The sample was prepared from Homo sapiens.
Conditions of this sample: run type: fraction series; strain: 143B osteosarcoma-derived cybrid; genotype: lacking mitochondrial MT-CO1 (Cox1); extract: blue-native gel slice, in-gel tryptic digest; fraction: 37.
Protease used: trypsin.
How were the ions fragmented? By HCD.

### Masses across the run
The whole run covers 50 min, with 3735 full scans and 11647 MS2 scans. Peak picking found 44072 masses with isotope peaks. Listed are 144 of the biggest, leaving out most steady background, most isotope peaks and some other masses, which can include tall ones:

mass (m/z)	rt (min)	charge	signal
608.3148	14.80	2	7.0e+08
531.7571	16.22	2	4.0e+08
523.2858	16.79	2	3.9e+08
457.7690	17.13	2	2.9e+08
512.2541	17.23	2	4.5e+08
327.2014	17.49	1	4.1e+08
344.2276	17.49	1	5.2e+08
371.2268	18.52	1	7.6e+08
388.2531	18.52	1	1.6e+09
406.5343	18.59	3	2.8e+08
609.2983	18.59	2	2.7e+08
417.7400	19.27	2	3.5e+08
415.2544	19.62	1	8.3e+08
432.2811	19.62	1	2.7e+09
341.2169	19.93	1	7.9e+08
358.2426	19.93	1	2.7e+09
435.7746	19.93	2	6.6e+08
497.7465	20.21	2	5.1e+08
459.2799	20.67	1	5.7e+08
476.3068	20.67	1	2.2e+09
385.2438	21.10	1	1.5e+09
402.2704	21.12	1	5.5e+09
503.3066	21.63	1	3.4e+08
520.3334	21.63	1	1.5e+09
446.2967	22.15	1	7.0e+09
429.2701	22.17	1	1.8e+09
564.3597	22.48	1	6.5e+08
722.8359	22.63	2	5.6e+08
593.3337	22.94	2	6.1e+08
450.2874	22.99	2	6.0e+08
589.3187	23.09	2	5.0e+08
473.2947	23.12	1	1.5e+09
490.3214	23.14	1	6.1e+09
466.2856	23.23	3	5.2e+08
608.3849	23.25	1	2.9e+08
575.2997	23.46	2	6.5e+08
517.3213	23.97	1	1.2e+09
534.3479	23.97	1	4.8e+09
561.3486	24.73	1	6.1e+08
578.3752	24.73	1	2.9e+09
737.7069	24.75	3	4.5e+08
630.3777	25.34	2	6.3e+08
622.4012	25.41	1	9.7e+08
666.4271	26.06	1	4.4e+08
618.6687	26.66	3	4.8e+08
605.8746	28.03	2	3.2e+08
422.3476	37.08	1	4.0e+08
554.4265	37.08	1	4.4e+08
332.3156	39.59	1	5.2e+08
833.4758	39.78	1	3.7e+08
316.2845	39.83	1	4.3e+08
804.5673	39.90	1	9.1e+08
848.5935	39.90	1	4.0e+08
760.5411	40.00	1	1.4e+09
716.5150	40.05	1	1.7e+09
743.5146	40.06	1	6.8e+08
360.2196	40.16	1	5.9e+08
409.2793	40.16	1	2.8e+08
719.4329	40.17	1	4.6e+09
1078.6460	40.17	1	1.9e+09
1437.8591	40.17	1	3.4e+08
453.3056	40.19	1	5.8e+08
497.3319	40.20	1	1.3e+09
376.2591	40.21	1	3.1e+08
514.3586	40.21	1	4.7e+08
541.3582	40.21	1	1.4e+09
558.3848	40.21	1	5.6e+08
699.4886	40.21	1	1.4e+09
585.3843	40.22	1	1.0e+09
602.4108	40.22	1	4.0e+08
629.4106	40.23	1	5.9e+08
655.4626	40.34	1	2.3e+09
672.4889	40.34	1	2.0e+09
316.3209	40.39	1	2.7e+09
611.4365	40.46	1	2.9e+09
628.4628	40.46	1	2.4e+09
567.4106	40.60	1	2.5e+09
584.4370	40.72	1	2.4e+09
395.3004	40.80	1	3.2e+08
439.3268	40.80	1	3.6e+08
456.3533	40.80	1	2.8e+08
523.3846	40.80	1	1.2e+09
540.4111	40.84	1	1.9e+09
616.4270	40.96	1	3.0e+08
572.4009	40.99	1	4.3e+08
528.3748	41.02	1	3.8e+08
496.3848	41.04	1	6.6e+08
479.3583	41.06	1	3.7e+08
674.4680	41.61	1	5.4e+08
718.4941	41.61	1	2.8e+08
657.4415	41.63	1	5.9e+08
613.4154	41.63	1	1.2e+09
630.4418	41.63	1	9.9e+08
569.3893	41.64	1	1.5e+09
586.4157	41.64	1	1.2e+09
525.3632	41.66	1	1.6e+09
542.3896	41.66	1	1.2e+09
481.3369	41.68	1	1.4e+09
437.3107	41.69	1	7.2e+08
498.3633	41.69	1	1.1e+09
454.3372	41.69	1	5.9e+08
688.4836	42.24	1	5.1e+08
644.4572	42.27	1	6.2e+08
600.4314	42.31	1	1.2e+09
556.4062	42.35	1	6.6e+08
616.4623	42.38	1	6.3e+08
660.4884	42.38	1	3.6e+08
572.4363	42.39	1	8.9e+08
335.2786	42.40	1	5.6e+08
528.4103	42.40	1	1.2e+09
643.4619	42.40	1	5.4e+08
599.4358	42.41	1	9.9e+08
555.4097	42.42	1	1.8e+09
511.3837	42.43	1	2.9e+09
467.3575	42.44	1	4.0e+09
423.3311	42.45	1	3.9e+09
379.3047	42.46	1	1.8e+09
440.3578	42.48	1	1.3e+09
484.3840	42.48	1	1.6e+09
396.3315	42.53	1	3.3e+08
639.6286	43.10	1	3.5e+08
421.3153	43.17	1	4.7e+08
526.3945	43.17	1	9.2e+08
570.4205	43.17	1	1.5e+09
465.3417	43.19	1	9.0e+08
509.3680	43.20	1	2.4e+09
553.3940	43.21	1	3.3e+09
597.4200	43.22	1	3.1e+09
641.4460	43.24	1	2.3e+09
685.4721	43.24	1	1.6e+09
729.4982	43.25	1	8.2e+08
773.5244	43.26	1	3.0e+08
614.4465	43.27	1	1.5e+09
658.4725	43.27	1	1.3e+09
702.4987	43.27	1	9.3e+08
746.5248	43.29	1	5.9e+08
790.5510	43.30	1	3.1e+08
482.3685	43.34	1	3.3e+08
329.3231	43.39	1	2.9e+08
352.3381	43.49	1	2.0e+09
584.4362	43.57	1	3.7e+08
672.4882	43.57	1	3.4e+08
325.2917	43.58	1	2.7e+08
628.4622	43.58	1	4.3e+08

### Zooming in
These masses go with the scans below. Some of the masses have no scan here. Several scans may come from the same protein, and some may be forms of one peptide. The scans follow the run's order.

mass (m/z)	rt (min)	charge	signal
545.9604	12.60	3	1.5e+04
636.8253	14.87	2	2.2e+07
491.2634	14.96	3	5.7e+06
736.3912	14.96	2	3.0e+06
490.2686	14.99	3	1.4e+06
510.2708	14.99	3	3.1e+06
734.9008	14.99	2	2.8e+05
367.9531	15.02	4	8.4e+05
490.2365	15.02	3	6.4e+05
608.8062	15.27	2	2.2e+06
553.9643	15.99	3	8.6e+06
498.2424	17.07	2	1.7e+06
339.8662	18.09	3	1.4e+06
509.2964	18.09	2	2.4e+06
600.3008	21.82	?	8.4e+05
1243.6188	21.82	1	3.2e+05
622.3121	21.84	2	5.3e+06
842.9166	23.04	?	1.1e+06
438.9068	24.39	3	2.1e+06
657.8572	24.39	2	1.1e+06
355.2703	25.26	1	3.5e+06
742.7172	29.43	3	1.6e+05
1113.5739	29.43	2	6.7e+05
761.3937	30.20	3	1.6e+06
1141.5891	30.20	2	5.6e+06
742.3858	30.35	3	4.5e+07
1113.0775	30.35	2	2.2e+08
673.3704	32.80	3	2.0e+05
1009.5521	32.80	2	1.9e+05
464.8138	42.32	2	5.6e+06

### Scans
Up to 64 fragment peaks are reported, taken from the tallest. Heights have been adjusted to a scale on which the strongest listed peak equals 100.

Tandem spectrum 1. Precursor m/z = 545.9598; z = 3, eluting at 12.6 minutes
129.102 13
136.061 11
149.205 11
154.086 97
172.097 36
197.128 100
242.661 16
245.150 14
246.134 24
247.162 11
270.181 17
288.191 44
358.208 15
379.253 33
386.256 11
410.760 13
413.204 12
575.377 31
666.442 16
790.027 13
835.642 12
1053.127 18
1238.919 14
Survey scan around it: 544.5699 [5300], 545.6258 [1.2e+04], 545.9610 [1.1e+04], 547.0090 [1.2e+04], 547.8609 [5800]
First choice: unassigned

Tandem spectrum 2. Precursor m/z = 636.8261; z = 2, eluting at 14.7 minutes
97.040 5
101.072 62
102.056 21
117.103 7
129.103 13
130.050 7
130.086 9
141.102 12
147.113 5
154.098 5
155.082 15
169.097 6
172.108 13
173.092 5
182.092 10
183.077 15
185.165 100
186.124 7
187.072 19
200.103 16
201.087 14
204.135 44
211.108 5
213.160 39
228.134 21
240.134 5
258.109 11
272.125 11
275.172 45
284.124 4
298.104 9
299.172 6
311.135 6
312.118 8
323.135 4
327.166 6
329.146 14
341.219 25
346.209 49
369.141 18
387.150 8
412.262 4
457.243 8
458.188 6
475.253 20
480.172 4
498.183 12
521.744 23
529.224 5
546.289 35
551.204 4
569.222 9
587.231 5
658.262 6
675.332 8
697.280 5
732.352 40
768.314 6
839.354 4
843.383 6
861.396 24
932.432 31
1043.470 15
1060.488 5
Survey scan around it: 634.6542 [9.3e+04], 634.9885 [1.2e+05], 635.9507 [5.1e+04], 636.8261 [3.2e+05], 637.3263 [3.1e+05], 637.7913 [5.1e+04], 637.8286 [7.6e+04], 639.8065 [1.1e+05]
First choice: none found

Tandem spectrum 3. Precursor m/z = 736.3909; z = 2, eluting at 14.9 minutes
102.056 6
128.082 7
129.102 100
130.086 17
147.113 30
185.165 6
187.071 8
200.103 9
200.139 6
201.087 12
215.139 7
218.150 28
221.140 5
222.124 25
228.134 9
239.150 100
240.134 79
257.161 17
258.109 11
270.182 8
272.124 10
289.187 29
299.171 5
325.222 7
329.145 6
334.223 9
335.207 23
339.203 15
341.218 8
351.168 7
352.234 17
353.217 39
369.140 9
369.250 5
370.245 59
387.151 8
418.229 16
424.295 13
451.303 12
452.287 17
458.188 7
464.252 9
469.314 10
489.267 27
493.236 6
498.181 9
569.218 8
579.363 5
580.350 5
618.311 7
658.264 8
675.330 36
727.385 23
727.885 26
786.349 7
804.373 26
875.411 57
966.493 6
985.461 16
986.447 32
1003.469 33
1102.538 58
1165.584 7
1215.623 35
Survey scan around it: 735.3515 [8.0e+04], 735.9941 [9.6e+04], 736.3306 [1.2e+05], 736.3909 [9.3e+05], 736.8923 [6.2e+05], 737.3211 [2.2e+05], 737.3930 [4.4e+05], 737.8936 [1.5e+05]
First choice: QKIVQAEGEAEAAK
Posterior probability: 99%
From: Prohibitin-2 (PHB2, Q99623)
Marked peaks: imm E 102.056 | y_1-H2O 129.102 | y_1-NH3 130.086 | y_1 147.113 | int. EG 187.071 | int. QA 200.103 | y_2-H2O 200.139 | int. AE 201.087 | y_2 218.150 | int. VQ 228.134 | b_2-H2O 239.150 | b_2-NH3 240.134 | b_2 257.161 | int. AEG 258.109 | int. AEA 272.124 | y_3 289.187 | int. VQA 299.171 | int. QAE 329.145 | int. IVQ 341.218 | b_3-H2O 352.234 | b_3-NH3 353.217 | b_3 370.245 | int. AEGE 387.151 | y_4 418.229 | b_4-H2O 451.303 | b_4-NH3 452.287 | b_4 469.314 | y_5 489.267 | y_10-H2O(2+) 493.236 | b_5-H2O 579.363 | b_5-NH3 580.350 | y_6 618.311 | y_7 675.330 | precursor-H2O(2+) 727.385 | precursor-NH3(2+) 727.885 | y_8 804.373 | y_9 875.411 | b_9-NH3 966.493 | y_10-H2O 985.461 | y_10-NH3 986.447 | y_10 1003.469 | y_11 1102.538 | b_11-H2O 1165.584 | y_12 1215.623

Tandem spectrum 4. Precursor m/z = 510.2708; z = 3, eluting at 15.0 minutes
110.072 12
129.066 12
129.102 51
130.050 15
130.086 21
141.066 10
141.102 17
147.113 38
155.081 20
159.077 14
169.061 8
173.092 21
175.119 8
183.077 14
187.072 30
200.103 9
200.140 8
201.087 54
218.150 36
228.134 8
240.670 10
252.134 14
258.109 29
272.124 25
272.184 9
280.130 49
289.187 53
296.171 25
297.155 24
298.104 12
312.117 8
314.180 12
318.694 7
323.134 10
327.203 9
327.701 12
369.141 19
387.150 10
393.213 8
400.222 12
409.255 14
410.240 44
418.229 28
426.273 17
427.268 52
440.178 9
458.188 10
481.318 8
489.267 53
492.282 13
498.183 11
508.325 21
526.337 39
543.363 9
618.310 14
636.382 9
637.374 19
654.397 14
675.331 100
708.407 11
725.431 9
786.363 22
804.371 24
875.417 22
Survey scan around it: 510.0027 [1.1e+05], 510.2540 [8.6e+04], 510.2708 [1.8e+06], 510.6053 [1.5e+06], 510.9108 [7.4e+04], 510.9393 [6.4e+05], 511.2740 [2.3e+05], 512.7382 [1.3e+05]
Relative to scan 3, the neutral mass is about 57.02 Da heavier. Recurring here: scan 3's y_2, y_3, y_4, y_5, y_6, y_7, y_8 and y_9. Shifted by that mass: that scan's b_2 to 314.180, b_3 to 427.268, b_4 to 526.337.
First choice: [+57.0215]-QKIVQAEGEAEAAK
Posterior probability: 65%
Next best: QK[+57.0215]IVQAEGEAEAAK (confidence 10%)
Too few site-determining ions to place the modification firmly.
From: Prohibitin-2 (PHB2, Q99623), if the peptide is right
Marked peaks, taking the likeliest candidate: y_1-H2O 129.102 | y_1-NH3 130.086 | y_1 147.113 | int. EG-CO 159.077 | int. EG-H2O 169.061 | int. AE-CO 173.092 | int. AE-H2O 183.077 | int. EG 187.072 | int. QA 200.103 | y_2-H2O 200.140 | int. AE 201.087 | y_2 218.150 | int. VQ 228.134 | int. AEG 258.109 | int. AEA 272.124 | y_3 289.187 | b_2-H2O 296.171 | b_2-NH3 297.155 | b_2 314.180 | b_5-H2O(2+) 318.694 | b_5(2+) 327.701 | int. AEGE 387.150 | y_4-H2O 400.222 | b_3-H2O 409.255 | b_3-NH3 410.240 | y_4 418.229 | b_3 427.268 | y_5 489.267 | b_4-H2O 508.325 | b_4 526.337 | y_6 618.310 | b_5-H2O 636.382 | b_5-NH3 637.374 | b_5 654.397 | y_7 675.331 | b_6-NH3 708.407 | b_6 725.431 | y_8-H2O 786.363 | y_8 804.371 | y_9 875.417

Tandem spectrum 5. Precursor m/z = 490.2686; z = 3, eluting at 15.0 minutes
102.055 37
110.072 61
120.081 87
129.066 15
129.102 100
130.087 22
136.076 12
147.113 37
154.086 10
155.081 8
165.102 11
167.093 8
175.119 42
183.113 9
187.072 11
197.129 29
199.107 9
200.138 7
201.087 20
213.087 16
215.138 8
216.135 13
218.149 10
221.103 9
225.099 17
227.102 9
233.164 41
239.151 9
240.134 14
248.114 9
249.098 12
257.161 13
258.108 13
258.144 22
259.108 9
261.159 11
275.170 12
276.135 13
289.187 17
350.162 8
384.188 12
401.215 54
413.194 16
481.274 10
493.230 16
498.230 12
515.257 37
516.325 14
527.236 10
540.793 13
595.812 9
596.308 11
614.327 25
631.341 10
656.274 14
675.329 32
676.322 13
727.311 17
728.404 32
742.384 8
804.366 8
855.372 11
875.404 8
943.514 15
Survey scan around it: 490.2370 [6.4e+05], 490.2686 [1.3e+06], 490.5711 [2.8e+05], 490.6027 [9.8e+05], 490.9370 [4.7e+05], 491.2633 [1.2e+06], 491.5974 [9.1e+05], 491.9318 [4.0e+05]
First choice: IFQHSKPDLQQK
Posterior probability: 99%
From: NBAS subunit of NRZ tethering complex (NBAS, A2RRP1)
Marked peaks: imm H 110.072 | imm F 120.081 | y_1-H2O 129.102 | y_1-NH3 130.087 | y_1 147.113 | a_2 233.164 | y_2-H2O 257.161 | y_2-NH3 258.144 | b_2 261.159 | y_2 275.170 | int. FQH 413.194 | y_9(2+) 540.793 | y_10-H2O(2+) 595.812 | y_10-NH3(2+) 596.308 | y_5 631.341 | y_6 728.404 | y_8 943.514

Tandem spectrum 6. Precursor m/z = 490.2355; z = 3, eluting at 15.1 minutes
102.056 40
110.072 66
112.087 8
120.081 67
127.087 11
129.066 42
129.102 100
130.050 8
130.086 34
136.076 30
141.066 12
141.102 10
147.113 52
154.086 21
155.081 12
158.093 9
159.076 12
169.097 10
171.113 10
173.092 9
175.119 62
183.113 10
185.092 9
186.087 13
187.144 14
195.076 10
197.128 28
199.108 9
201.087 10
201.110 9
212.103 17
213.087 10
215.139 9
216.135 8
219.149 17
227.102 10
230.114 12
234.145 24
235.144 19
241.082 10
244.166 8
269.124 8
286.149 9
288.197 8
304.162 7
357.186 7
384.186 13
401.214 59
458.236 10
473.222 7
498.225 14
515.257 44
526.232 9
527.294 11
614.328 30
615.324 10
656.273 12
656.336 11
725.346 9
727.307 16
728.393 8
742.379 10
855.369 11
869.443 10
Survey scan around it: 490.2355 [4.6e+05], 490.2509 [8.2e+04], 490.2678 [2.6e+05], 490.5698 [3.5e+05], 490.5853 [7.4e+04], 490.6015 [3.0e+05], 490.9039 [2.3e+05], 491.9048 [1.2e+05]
First choice: [+57.0215]-AFHNEAQVNPER
Posterior probability: 45%
Next best: AFH[+57.0215]NEAQVNPER (confidence 20%); AFHNE[+57.0215]AQVNPER (confidence 10%)
Too few site-determining ions to place the modification firmly.
From: T-complex protein 1 subunit alpha (TCP1, P17987), if the peptide is right
Marked peaks, taking the likeliest candidate: imm E 102.056 | imm H 110.072 | imm R-NH3 112.087 | imm F 120.081 | b_1 129.066 | y_1-NH3 158.093 | int. EA-CO 173.092 | y_1 175.119 | int. PE-CO 199.108 | int. EA 201.087 | y_3(2+) 201.110 | int. NP 212.103 | int. PE 227.102 | y_2-H2O 286.149 | y_2 304.162 | y_3-NH3 384.186 | y_3 401.214 | y_4-NH3 498.225 | y_4 515.257 | b_9-NH3(2+) 526.232 | y_5 614.328 | b_5 656.273 | y_6-NH3 725.346 | b_6 727.307 | y_6 742.379 | b_7 855.369

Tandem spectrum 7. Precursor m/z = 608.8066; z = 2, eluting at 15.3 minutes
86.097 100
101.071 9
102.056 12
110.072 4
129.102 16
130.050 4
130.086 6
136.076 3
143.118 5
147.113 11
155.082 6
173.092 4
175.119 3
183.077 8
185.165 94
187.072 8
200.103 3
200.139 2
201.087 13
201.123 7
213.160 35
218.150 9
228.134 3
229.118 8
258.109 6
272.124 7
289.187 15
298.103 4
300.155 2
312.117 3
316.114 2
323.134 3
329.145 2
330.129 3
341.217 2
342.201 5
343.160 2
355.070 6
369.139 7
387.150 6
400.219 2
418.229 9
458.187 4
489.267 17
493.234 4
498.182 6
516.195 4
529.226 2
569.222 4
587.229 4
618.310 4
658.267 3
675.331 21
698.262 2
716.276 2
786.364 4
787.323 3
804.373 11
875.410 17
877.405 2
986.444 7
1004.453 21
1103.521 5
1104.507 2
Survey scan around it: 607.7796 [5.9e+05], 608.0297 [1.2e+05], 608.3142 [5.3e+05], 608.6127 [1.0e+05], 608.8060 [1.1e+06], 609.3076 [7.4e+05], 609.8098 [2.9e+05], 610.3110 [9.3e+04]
Against scan 3, this peptide measures about 255.17 Da lighter. Recurring here: that scan's y_2, y_3, y_4, y_5, y_6, y_7, y_8 and y_9.
First choice: IVQ[+0.9840]AEGEAEAAK
Posterior probability: 99%
From: Prohibitin-2 (PHB2, Q99623)
Marked peaks: imm L/I 86.097 | imm E 102.056 | y_1-H2O 129.102 | y_1-NH3 130.086 | y_1 147.113 | int. Q[+0.9840]A-CO 173.092 | a_2 185.165 | int. EG 187.072 | y_2-H2O 200.139 | int. Q[+0.9840]A 201.087 | y_2-NH3 201.123 | b_2 213.160 | y_2 218.150 | int. VQ[+0.9840] 229.118 | int. AEG 258.109 | int. AEA 272.124 | y_3 289.187 | int. EGE-H2O 298.103 | int. VQ[+0.9840]A 300.155 | int. Q[+0.9840]AE-H2O 312.117 | int. EGE 316.114 | int. Q[+0.9840]AE 330.129 | b_3 342.201 | int. AEAA 343.160 | int. Q[+0.9840]AEG 387.150 | y_4-H2O 400.219 | y_4 418.229 | y_5 489.267 | y_6 618.310 | y_7 675.331 | y_8-H2O 786.364 | y_8 804.373 | y_9 875.410 | y_10-H2O 986.444 | y_10 1004.453 | y_11 1103.521

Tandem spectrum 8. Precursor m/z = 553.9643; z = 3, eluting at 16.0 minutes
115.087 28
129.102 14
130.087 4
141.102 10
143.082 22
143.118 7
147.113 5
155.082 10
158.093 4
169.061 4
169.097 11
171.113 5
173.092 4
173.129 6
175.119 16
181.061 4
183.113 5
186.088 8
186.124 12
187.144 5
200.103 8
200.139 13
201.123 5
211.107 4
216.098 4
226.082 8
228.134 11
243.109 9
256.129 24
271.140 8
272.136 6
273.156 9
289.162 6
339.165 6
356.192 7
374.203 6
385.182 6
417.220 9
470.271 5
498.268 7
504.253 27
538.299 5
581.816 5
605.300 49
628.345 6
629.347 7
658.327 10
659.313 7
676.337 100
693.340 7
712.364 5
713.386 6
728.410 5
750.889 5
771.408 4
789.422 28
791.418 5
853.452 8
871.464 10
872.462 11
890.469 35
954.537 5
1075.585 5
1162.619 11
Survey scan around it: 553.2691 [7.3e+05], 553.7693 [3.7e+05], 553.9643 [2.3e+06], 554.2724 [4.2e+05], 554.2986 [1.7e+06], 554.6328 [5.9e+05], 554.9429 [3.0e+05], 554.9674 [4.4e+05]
First choice: AAQNISK[+57.0215]TIATSQNR
Posterior probability: 75%
From: Prohibitin-2 (PHB2, Q99623), if the peptide is right
Marked peaks: a_2 115.087 | b_2 143.082 | int. AT-H2O 155.082 | y_1-NH3 158.093 | int. AT 173.092 | int. IS-CO 173.129 | y_1 175.119 | int. IS-H2O 183.113 | int. AQ 200.103 | int. NI-CO 200.139 | int. IS 201.123 | int. SQ 216.098 | int. NI 228.134 | int. QN 243.109 | b_3 271.140 | y_2-NH3 272.136 | int. SK[+57.0215] 273.156 | y_2 289.162 | int. QNI 356.192 | int. SK[+57.0215]T 374.203 | b_4 385.182 | y_3 417.220 | a_5 470.271 | b_5 498.268 | y_4 504.253 | y_9(2+) 538.299 | y_10(2+) 581.816 | y_5 605.300 | y_11-H2O(2+) 629.347 | y_6-H2O 658.327 | y_6-NH3 659.313 | y_6 676.337 | y_13-NH3(2+) 750.889 | y_7-H2O 771.408 | y_7 789.422 | b_8-H2O 853.452 | b_8 871.464 | y_8-H2O 872.462 | y_8 890.469 | y_9 1075.585 | y_10 1162.619

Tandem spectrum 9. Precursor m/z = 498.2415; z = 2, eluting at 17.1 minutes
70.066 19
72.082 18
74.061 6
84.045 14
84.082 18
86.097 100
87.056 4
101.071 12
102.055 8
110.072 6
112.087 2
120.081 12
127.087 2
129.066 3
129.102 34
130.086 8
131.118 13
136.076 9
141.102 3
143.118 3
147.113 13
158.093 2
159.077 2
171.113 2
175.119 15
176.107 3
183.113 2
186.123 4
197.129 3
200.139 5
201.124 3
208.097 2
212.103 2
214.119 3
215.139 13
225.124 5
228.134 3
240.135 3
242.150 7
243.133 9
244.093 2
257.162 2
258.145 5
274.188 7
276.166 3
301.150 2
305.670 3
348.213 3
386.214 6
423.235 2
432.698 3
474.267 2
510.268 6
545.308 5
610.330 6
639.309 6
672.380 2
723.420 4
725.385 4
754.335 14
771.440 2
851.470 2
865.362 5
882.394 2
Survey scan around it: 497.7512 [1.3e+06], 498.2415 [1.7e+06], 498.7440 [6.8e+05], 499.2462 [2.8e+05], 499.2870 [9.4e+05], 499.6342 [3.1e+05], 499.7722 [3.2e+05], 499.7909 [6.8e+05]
First choice: LQDESFTR
Posterior probability: 99%
From: Prohibitin-2 (PHB2, Q99623)
Marked peaks: imm T 74.061 | imm E-H2O 84.045 | imm L/I 86.097 | imm Q 101.071 | imm E 102.055 | imm R-NH3 112.087 | imm F 120.081 | y_1-NH3 158.093 | y_1 175.119 | b_2-NH3 225.124 | b_2 242.150 | y_2 276.166 | y_3 423.235 | y_7-H2O(2+) 432.698 | y_4 510.268 | y_5 639.309 | y_6 754.335 | y_7-NH3 865.362 | y_7 882.394

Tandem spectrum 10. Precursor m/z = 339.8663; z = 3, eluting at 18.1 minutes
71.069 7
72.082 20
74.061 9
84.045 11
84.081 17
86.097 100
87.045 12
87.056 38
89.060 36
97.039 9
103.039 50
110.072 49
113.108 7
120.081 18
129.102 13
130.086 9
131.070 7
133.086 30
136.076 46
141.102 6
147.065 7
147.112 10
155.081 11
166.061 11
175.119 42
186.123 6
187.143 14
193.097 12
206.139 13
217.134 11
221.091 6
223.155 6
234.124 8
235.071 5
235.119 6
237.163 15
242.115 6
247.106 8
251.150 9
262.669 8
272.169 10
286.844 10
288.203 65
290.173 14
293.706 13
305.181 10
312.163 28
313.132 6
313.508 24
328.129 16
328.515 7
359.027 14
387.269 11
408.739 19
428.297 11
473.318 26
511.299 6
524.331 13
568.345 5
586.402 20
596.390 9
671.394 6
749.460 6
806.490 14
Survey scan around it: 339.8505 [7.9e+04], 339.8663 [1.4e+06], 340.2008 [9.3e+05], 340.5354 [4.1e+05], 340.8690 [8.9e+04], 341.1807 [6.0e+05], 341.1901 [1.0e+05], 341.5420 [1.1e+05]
First choice: NPGYIK[+57.0215]LR
Posterior probability: 90%
From: Prohibitin-2 (PHB2, Q99623)
Marked peaks: imm L/I 86.097 | a_1 87.056 | imm Y 136.076 | y_1 175.119 | y_3(2+) 237.163 | y_2 288.203 | y_4(2+) 293.706 | y_3 473.318 | y_4 586.402 | y_5 749.460 | y_6 806.490

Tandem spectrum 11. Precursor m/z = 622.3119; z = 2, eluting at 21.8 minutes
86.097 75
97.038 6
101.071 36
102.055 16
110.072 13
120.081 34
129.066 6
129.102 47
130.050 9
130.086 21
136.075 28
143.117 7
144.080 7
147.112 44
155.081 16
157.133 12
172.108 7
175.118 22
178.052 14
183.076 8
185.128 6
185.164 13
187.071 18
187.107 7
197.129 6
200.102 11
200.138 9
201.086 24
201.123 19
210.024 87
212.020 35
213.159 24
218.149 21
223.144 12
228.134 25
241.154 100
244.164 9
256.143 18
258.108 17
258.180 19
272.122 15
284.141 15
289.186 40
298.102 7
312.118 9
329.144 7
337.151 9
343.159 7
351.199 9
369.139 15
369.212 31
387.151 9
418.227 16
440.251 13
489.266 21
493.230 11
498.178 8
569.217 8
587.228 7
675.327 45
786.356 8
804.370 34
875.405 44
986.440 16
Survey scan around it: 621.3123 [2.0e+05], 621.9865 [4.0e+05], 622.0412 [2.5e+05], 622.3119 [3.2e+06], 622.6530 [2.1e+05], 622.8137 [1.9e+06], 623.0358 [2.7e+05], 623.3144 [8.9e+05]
Compared with scan 7, the neutral mass is about 27.01 Da heavier. Recurring here: that scan's y_1, y_2, y_3, y_4, y_5, y_7, y_8 and y_9. Shifted by that mass: that scan's b_3 to 369.212.
First choice: [+27.9949]-IVQAEGEAEAAK
Posterior probability: 90%
From: Prohibitin-2 (PHB2, Q99623)
Marked peaks: imm L/I 86.097 | imm Q 101.071 | imm E 102.055 | y_1-H2O 129.102 | y_1-NH3 130.086 | y_1 147.112 | int. QA-CO 172.108 | int. AE-H2O 183.076 | int. EG 187.071 | int. QA 200.102 | y_2-H2O 200.138 | int. AE 201.086 | y_2-NH3 201.123 | a_2 213.159 | y_2 218.149 | b_2-H2O 223.144 | int. VQ 228.134 | b_2 241.154 | int. AEG 258.108 | int. AEA 272.122 | y_3 289.186 | int. QAE 329.144 | int. AEAA 343.159 | b_3-H2O 351.199 | b_3 369.212 | int. AEGE 387.151 | y_4 418.227 | b_4 440.251 | y_5 489.266 | y_10-H2O(2+) 493.230 | y_7 675.327 | y_8-H2O 786.356 | y_8 804.370 | y_9 875.405 | y_10-NH3 986.440

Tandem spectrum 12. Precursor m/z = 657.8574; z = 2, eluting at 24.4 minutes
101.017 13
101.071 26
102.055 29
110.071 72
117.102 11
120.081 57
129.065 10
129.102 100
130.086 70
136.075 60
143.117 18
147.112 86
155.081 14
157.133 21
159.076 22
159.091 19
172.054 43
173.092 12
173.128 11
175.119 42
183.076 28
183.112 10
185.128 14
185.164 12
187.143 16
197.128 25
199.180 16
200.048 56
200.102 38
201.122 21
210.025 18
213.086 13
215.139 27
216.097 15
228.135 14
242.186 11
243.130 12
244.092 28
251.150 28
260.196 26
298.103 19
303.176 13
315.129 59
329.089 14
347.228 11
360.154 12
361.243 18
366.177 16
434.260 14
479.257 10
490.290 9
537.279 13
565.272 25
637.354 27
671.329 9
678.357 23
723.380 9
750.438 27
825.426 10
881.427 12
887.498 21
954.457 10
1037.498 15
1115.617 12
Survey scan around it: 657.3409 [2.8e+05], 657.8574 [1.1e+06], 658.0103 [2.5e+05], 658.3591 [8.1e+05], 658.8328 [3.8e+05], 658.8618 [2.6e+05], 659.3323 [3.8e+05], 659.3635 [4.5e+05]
First choice: AQDLHLFETLK
Posterior probability: 99%
From: NBAS subunit of NRZ tethering complex (NBAS, A2RRP1)
Marked peaks: imm Q 101.071 | imm E 102.055 | imm H 110.071 | imm F 120.081 | y_1-H2O 129.102 | y_1-NH3 130.086 | y_1 147.112 | b_2-NH3 183.076 | int. TL-CO 187.143 | int. TL-H2O 197.128 | b_2 200.102 | int. TL 215.139 | int. QD-CO 216.097 | y_2-H2O 242.186 | int. QD 244.092 | int. LH 251.150 | y_2 260.196 | b_3-NH3 298.103 | b_3 315.129 | y_3 361.243 | int. DLH 366.177 | int. DLHL 479.257 | y_4 490.290 | a_5 537.279 | b_5 565.272 | y_5 637.354 | b_6 678.357 | y_6 750.438 | b_7 825.426 | y_7 887.498 | b_8 954.457 | b_9-H2O 1037.498 | y_9 1115.617

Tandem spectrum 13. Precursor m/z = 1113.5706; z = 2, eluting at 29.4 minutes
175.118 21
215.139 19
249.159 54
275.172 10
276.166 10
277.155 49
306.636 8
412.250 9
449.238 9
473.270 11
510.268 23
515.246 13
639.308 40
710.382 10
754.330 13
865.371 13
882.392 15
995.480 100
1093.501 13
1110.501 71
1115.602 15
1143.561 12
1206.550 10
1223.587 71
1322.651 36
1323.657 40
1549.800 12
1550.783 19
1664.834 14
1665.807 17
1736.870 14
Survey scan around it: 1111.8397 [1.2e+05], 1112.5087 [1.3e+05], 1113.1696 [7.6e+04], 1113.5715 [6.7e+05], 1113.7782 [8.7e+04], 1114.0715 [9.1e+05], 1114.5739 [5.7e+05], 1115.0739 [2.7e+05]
Against scan 9, the neutral mass is about 1230.66 Da heavier. Recurring here: scan 9's y_1, y_2, y_4, y_5, y_6 and y_7.
First choice: IYLTADNLVLN[+0.9840]LQDESFTR
Posterior probability: 99%
From: Prohibitin-2 (PHB2, Q99623)
Marked peaks: y_1 175.118 | int. LT 215.139 | a_2 249.159 | y_2 276.166 | b_2 277.155 | int. YLTA 449.238 | b_4-H2O 473.270 | y_4 510.268 | y_5 639.308 | y_6 754.330 | y_7-NH3 865.371 | y_7 882.392 | y_8 995.480 | y_9 1110.501 | y_10-NH3 1206.550 | y_10 1223.587 | y_11 1322.651 | y_11+i 1323.657 | y_13 1549.800 | y_14 1664.834

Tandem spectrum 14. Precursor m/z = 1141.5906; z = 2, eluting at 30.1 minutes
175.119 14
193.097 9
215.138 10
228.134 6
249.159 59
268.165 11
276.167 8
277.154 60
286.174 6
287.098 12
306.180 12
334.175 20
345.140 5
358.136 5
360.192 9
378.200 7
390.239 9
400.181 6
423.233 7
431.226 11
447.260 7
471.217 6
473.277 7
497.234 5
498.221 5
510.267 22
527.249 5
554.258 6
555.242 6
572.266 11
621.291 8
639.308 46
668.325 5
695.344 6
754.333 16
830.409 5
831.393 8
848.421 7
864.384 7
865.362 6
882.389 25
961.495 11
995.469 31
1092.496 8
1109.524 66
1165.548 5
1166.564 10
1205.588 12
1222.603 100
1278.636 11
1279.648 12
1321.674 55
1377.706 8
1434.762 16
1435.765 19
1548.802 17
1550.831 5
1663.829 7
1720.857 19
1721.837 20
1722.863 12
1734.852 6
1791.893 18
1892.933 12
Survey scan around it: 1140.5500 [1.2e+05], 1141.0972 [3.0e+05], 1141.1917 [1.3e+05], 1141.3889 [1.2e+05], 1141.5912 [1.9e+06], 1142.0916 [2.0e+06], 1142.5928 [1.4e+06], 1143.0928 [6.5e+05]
Compared with scan 13, this peptide measures about 56.04 Da heavier. The peaks in common include that scan's b_2, y_1, y_2, y_4, y_5, y_6, y_7 and y_8. Shifted by that mass: scan 13's y_14 to 1720.857.
First choice: IYLTAD[+57.0215]NLVLNLQDESFTR
Posterior probability: 75%
From: Prohibitin-2 (PHB2, Q99623), if the peptide is right
Marked peaks: y_1 175.119 | int. LT 215.138 | int. NL 228.134 | a_2 249.159 | int. LTA-H2O 268.165 | y_2 276.167 | b_2 277.154 | int. LTA 286.174 | int. D[+57.0215]N 287.098 | int. TAD[+57.0215] 345.140 | int. AD[+57.0215]N 358.136 | int. YLT-H2O 360.192 | int. YLT 378.200 | b_3 390.239 | int. D[+57.0215]NL 400.181 | y_3 423.233 | int. AD[+57.0215]NL 471.217 | b_4-H2O 473.277 | y_4 510.267 | y_5-H2O 621.291 | y_5 639.308 | y_6 754.333 | b_7-H2O 830.409 | b_7-NH3 831.393 | b_7 848.421 | y_7-H2O 864.384 | y_7-NH3 865.362 | y_7 882.389 | b_8 961.495 | y_8 995.469 | y_9-NH3 1092.496 | y_9 1109.524 | y_10-NH3 1205.588 | y_10 1222.603 | y_11 1321.674 | y_12 1434.762 | y_12+i 1435.765 | y_13 1548.802 | y_14 1720.857 | y_15 1791.893 | y_16 1892.933

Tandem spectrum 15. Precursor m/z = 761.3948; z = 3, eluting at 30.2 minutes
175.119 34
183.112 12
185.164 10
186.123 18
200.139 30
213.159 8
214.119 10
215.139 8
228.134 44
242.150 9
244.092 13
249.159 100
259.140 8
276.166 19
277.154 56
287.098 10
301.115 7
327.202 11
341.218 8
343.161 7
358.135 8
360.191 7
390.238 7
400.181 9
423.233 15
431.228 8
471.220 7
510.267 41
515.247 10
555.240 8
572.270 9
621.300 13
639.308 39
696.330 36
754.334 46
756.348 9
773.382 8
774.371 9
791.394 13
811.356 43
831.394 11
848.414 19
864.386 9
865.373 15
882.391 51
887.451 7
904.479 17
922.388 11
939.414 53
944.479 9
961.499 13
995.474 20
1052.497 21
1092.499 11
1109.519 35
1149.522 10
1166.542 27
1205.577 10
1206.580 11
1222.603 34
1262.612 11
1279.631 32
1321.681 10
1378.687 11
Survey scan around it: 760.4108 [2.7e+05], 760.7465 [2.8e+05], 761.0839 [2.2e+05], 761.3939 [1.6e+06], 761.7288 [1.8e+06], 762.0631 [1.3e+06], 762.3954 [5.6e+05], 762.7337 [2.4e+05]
First choice: IYLTAD[+57.0215]NLVLNLQDESFTR
Posterior probability: 35%
Next best: IYLTADNLVLNLQD[+57.0215]ESFTR (confidence 15%)
Too few site-determining ions to place the modification firmly.
From: Prohibitin-2 (PHB2, Q99623), if the peptide is right
Marked peaks, taking the likeliest candidate: y_1 175.119 | int. LV-CO 185.164 | int. NL-CO 200.139 | int. LV 213.159 | int. LT 215.139 | int. NL 228.134 | int. LQ 242.150 | int. AD[+57.0215] 244.092 | a_2 249.159 | b_2-H2O 259.140 | y_2 276.166 | b_2 277.154 | int. D[+57.0215]N 287.098 | int. NLV 327.202 | int. LNL 341.218 | int. AD[+57.0215]N 358.135 | b_3 390.238 | int. D[+57.0215]NL 400.181 | y_3 423.233 | int. AD[+57.0215]NL 471.220 | y_4 510.267 | y_5-H2O 621.300 | y_5 639.308 | y_6 754.334 | b_7-NH3 831.394 | b_7 848.414 | y_7-H2O 864.386 | y_7-NH3 865.373 | y_7 882.391 | b_8-NH3 944.479 | b_8 961.499 | y_8 995.474 | y_9-NH3 1092.499 | y_9 1109.519 | y_10-NH3 1205.577 | y_10-NH3+i 1206.580 | y_10 1222.603 | y_11 1321.681

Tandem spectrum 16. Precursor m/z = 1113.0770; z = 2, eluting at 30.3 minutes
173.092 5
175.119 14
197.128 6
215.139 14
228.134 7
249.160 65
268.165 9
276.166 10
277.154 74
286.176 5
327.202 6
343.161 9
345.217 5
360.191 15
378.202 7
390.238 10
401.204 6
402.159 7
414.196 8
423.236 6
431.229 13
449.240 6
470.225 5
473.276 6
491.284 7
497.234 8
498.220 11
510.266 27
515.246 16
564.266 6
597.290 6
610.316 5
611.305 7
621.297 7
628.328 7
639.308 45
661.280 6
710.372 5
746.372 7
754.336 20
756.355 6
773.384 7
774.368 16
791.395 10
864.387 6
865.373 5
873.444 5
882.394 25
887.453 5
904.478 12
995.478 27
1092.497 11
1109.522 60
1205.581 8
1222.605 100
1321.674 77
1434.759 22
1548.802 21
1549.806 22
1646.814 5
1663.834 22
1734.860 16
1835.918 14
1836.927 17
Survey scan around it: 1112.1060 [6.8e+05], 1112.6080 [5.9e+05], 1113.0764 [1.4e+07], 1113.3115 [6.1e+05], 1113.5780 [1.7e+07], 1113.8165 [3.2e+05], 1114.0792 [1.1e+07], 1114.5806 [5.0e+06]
Compared with scan 13, this peptide measures about 0.99 Da lighter. The peaks in common include scan 13's b_2, y_1, y_2, y_4, y_5, y_6, y_7 and y_8. Shifted by that mass: scan 13's y_9 to 1109.522, y_10 to 1222.605, y_11 to 1321.674, y_13 to 1548.802, y_14 to 1663.834.
First choice: IYLTADNLVLNLQDESFTR
Posterior probability: 99%
From: Prohibitin-2 (PHB2, Q99623)
Marked peaks: int. TA 173.092 | y_1 175.119 | int. LT-H2O 197.128 | int. LT 215.139 | int. NL 228.134 | a_2 249.160 | int. LTA-H2O 268.165 | y_2 276.166 | b_2 277.154 | int. LTA 286.176 | int. NLV 327.202 | int. DNL 343.161 | int. YLT-H2O 360.191 | int. YLT 378.202 | b_3 390.238 | int. LTAD 401.204 | int. TADN 402.159 | int. ADNL 414.196 | y_3 423.236 | int. YLTA 449.240 | b_4-H2O 473.276 | b_4 491.284 | y_4 510.266 | y_5-H2O 621.297 | y_5 639.308 | y_6 754.336 | b_7-H2O 773.384 | b_7-NH3 774.368 | b_7 791.395 | y_7-H2O 864.387 | y_7-NH3 865.373 | y_7 882.394 | b_8-NH3 887.453 | b_8 904.478 | y_8 995.478 | y_9-NH3 1092.497 | y_9 1109.522 | y_10-NH3 1205.581 | y_10 1222.605 | y_11 1321.674 | y_12 1434.759 | y_13 1548.802 | y_13+i 1549.806 | y_14-NH3 1646.814 | y_14 1663.834 | y_15 1734.860 | y_16 1835.918 | y_16+i 1836.927

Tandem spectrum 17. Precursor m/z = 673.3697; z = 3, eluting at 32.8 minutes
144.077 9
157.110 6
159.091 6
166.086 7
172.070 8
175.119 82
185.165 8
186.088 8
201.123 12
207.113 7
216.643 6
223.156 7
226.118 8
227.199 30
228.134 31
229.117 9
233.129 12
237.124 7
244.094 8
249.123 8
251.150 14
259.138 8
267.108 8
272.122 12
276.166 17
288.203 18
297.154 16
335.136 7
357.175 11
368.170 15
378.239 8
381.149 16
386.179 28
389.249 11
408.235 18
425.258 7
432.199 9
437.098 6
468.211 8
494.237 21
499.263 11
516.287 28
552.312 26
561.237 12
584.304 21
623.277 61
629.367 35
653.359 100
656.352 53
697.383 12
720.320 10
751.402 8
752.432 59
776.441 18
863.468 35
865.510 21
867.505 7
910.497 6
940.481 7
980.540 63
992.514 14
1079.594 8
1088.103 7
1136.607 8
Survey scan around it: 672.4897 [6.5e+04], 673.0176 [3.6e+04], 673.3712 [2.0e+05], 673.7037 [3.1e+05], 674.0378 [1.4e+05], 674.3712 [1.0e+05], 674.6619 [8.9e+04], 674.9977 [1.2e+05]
First choice: VQENLLANGVDLVTYITR
Posterior probability: 99%
From: V-type proton ATPase subunit C 1 (ATP6V1C1, P21283)
Marked peaks: int. NG-CO 144.077 | y_1-H2O 157.110 | int. NG 172.070 | y_1 175.119 | int. AN 186.088 | int. VT 201.123 | b_2 228.134 | int. DL 229.117 | int. EN 244.094 | y_2-NH3 259.138 | int. GVD 272.122 | y_2 276.166 | b_3 357.175 | y_3 389.249 | y_4 552.312 | b_5 584.304 | y_5 653.359 | b_6 697.383 | b_7-NH3 751.402 | y_6 752.432 | y_7 865.510 | y_8 980.540 | y_9 1079.594

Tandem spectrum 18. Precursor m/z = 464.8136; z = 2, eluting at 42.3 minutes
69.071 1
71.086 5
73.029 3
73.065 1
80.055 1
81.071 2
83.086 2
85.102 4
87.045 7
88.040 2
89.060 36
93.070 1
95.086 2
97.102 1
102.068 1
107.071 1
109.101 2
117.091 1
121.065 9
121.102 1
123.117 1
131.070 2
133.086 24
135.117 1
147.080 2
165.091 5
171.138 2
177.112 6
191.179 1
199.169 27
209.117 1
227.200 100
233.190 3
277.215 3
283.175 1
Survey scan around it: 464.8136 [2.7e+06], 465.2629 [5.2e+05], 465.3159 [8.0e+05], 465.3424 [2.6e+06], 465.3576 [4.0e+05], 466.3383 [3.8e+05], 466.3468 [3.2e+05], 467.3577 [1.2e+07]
First choice: none found

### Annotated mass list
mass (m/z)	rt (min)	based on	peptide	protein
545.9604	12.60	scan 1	unassigned	-
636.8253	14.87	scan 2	unassigned	-
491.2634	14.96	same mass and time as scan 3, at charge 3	QKIVQAEGEAEAAK	PHB2
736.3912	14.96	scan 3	QKIVQAEGEAEAAK	PHB2
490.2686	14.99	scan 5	IFQHSKPDLQQK	NBAS
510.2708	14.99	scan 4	[+57.0215]-QKIVQAEGEAEAAK (uncertain)	PHB2, if the peptide is right
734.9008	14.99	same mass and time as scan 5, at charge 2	IFQHSKPDLQQK	NBAS
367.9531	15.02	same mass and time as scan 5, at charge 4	IFQHSKPDLQQK	NBAS
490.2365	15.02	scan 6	[+57.0215]-AFHNEAQVNPER (only a guess)	TCP1, if the peptide is right
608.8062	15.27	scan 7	IVQ[+0.9840]AEGEAEAAK	PHB2
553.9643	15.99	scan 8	AAQNISK[+57.0215]TIATSQNR (uncertain)	PHB2, if the peptide is right
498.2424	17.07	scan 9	LQDESFTR	PHB2
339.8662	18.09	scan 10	NPGYIK[+57.0215]LR	PHB2
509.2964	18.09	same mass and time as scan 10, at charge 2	NPGYIK[+57.0215]LR	PHB2
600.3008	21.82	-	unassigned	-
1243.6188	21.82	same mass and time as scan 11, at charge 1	[+27.9949]-IVQAEGEAEAAK	PHB2
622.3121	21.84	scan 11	[+27.9949]-IVQAEGEAEAAK	PHB2
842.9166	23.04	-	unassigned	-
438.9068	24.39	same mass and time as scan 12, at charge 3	AQDLHLFETLK	NBAS
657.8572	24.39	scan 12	AQDLHLFETLK	NBAS
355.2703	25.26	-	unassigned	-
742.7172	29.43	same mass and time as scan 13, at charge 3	IYLTADNLVLN[+0.9840]LQDESFTR	PHB2
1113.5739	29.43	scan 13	IYLTADNLVLN[+0.9840]LQDESFTR	PHB2
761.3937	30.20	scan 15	IYLTAD[+57.0215]NLVLNLQDESFTR (only a guess)	PHB2, if the peptide is right
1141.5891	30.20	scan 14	IYLTAD[+57.0215]NLVLNLQDESFTR (uncertain)	PHB2, if the peptide is right
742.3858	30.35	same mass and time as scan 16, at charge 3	IYLTADNLVLNLQDESFTR	PHB2
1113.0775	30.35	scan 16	IYLTADNLVLNLQDESFTR	PHB2
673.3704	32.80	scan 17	VQENLLANGVDLVTYITR	ATP6V1C1
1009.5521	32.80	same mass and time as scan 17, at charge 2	VQENLLANGVDLVTYITR	ATP6V1C1
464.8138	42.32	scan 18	unassigned	-

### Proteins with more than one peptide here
- Scans 3, 7, 9, 10, 11, 13 and 16: 5 peptides of Prohibitin-2 (PHB2, Q99623). These scans cover residues 223-236, 245-252 and 271-289 of its 299 residues. Scans 4, 8, 14 and 15 may belong here too.
- Scans 5 and 12: 2 peptides of NBAS subunit of NRZ tethering complex (NBAS, A2RRP1). These scans cover residues 972-983 and 1723-1733 of its 2371 residues.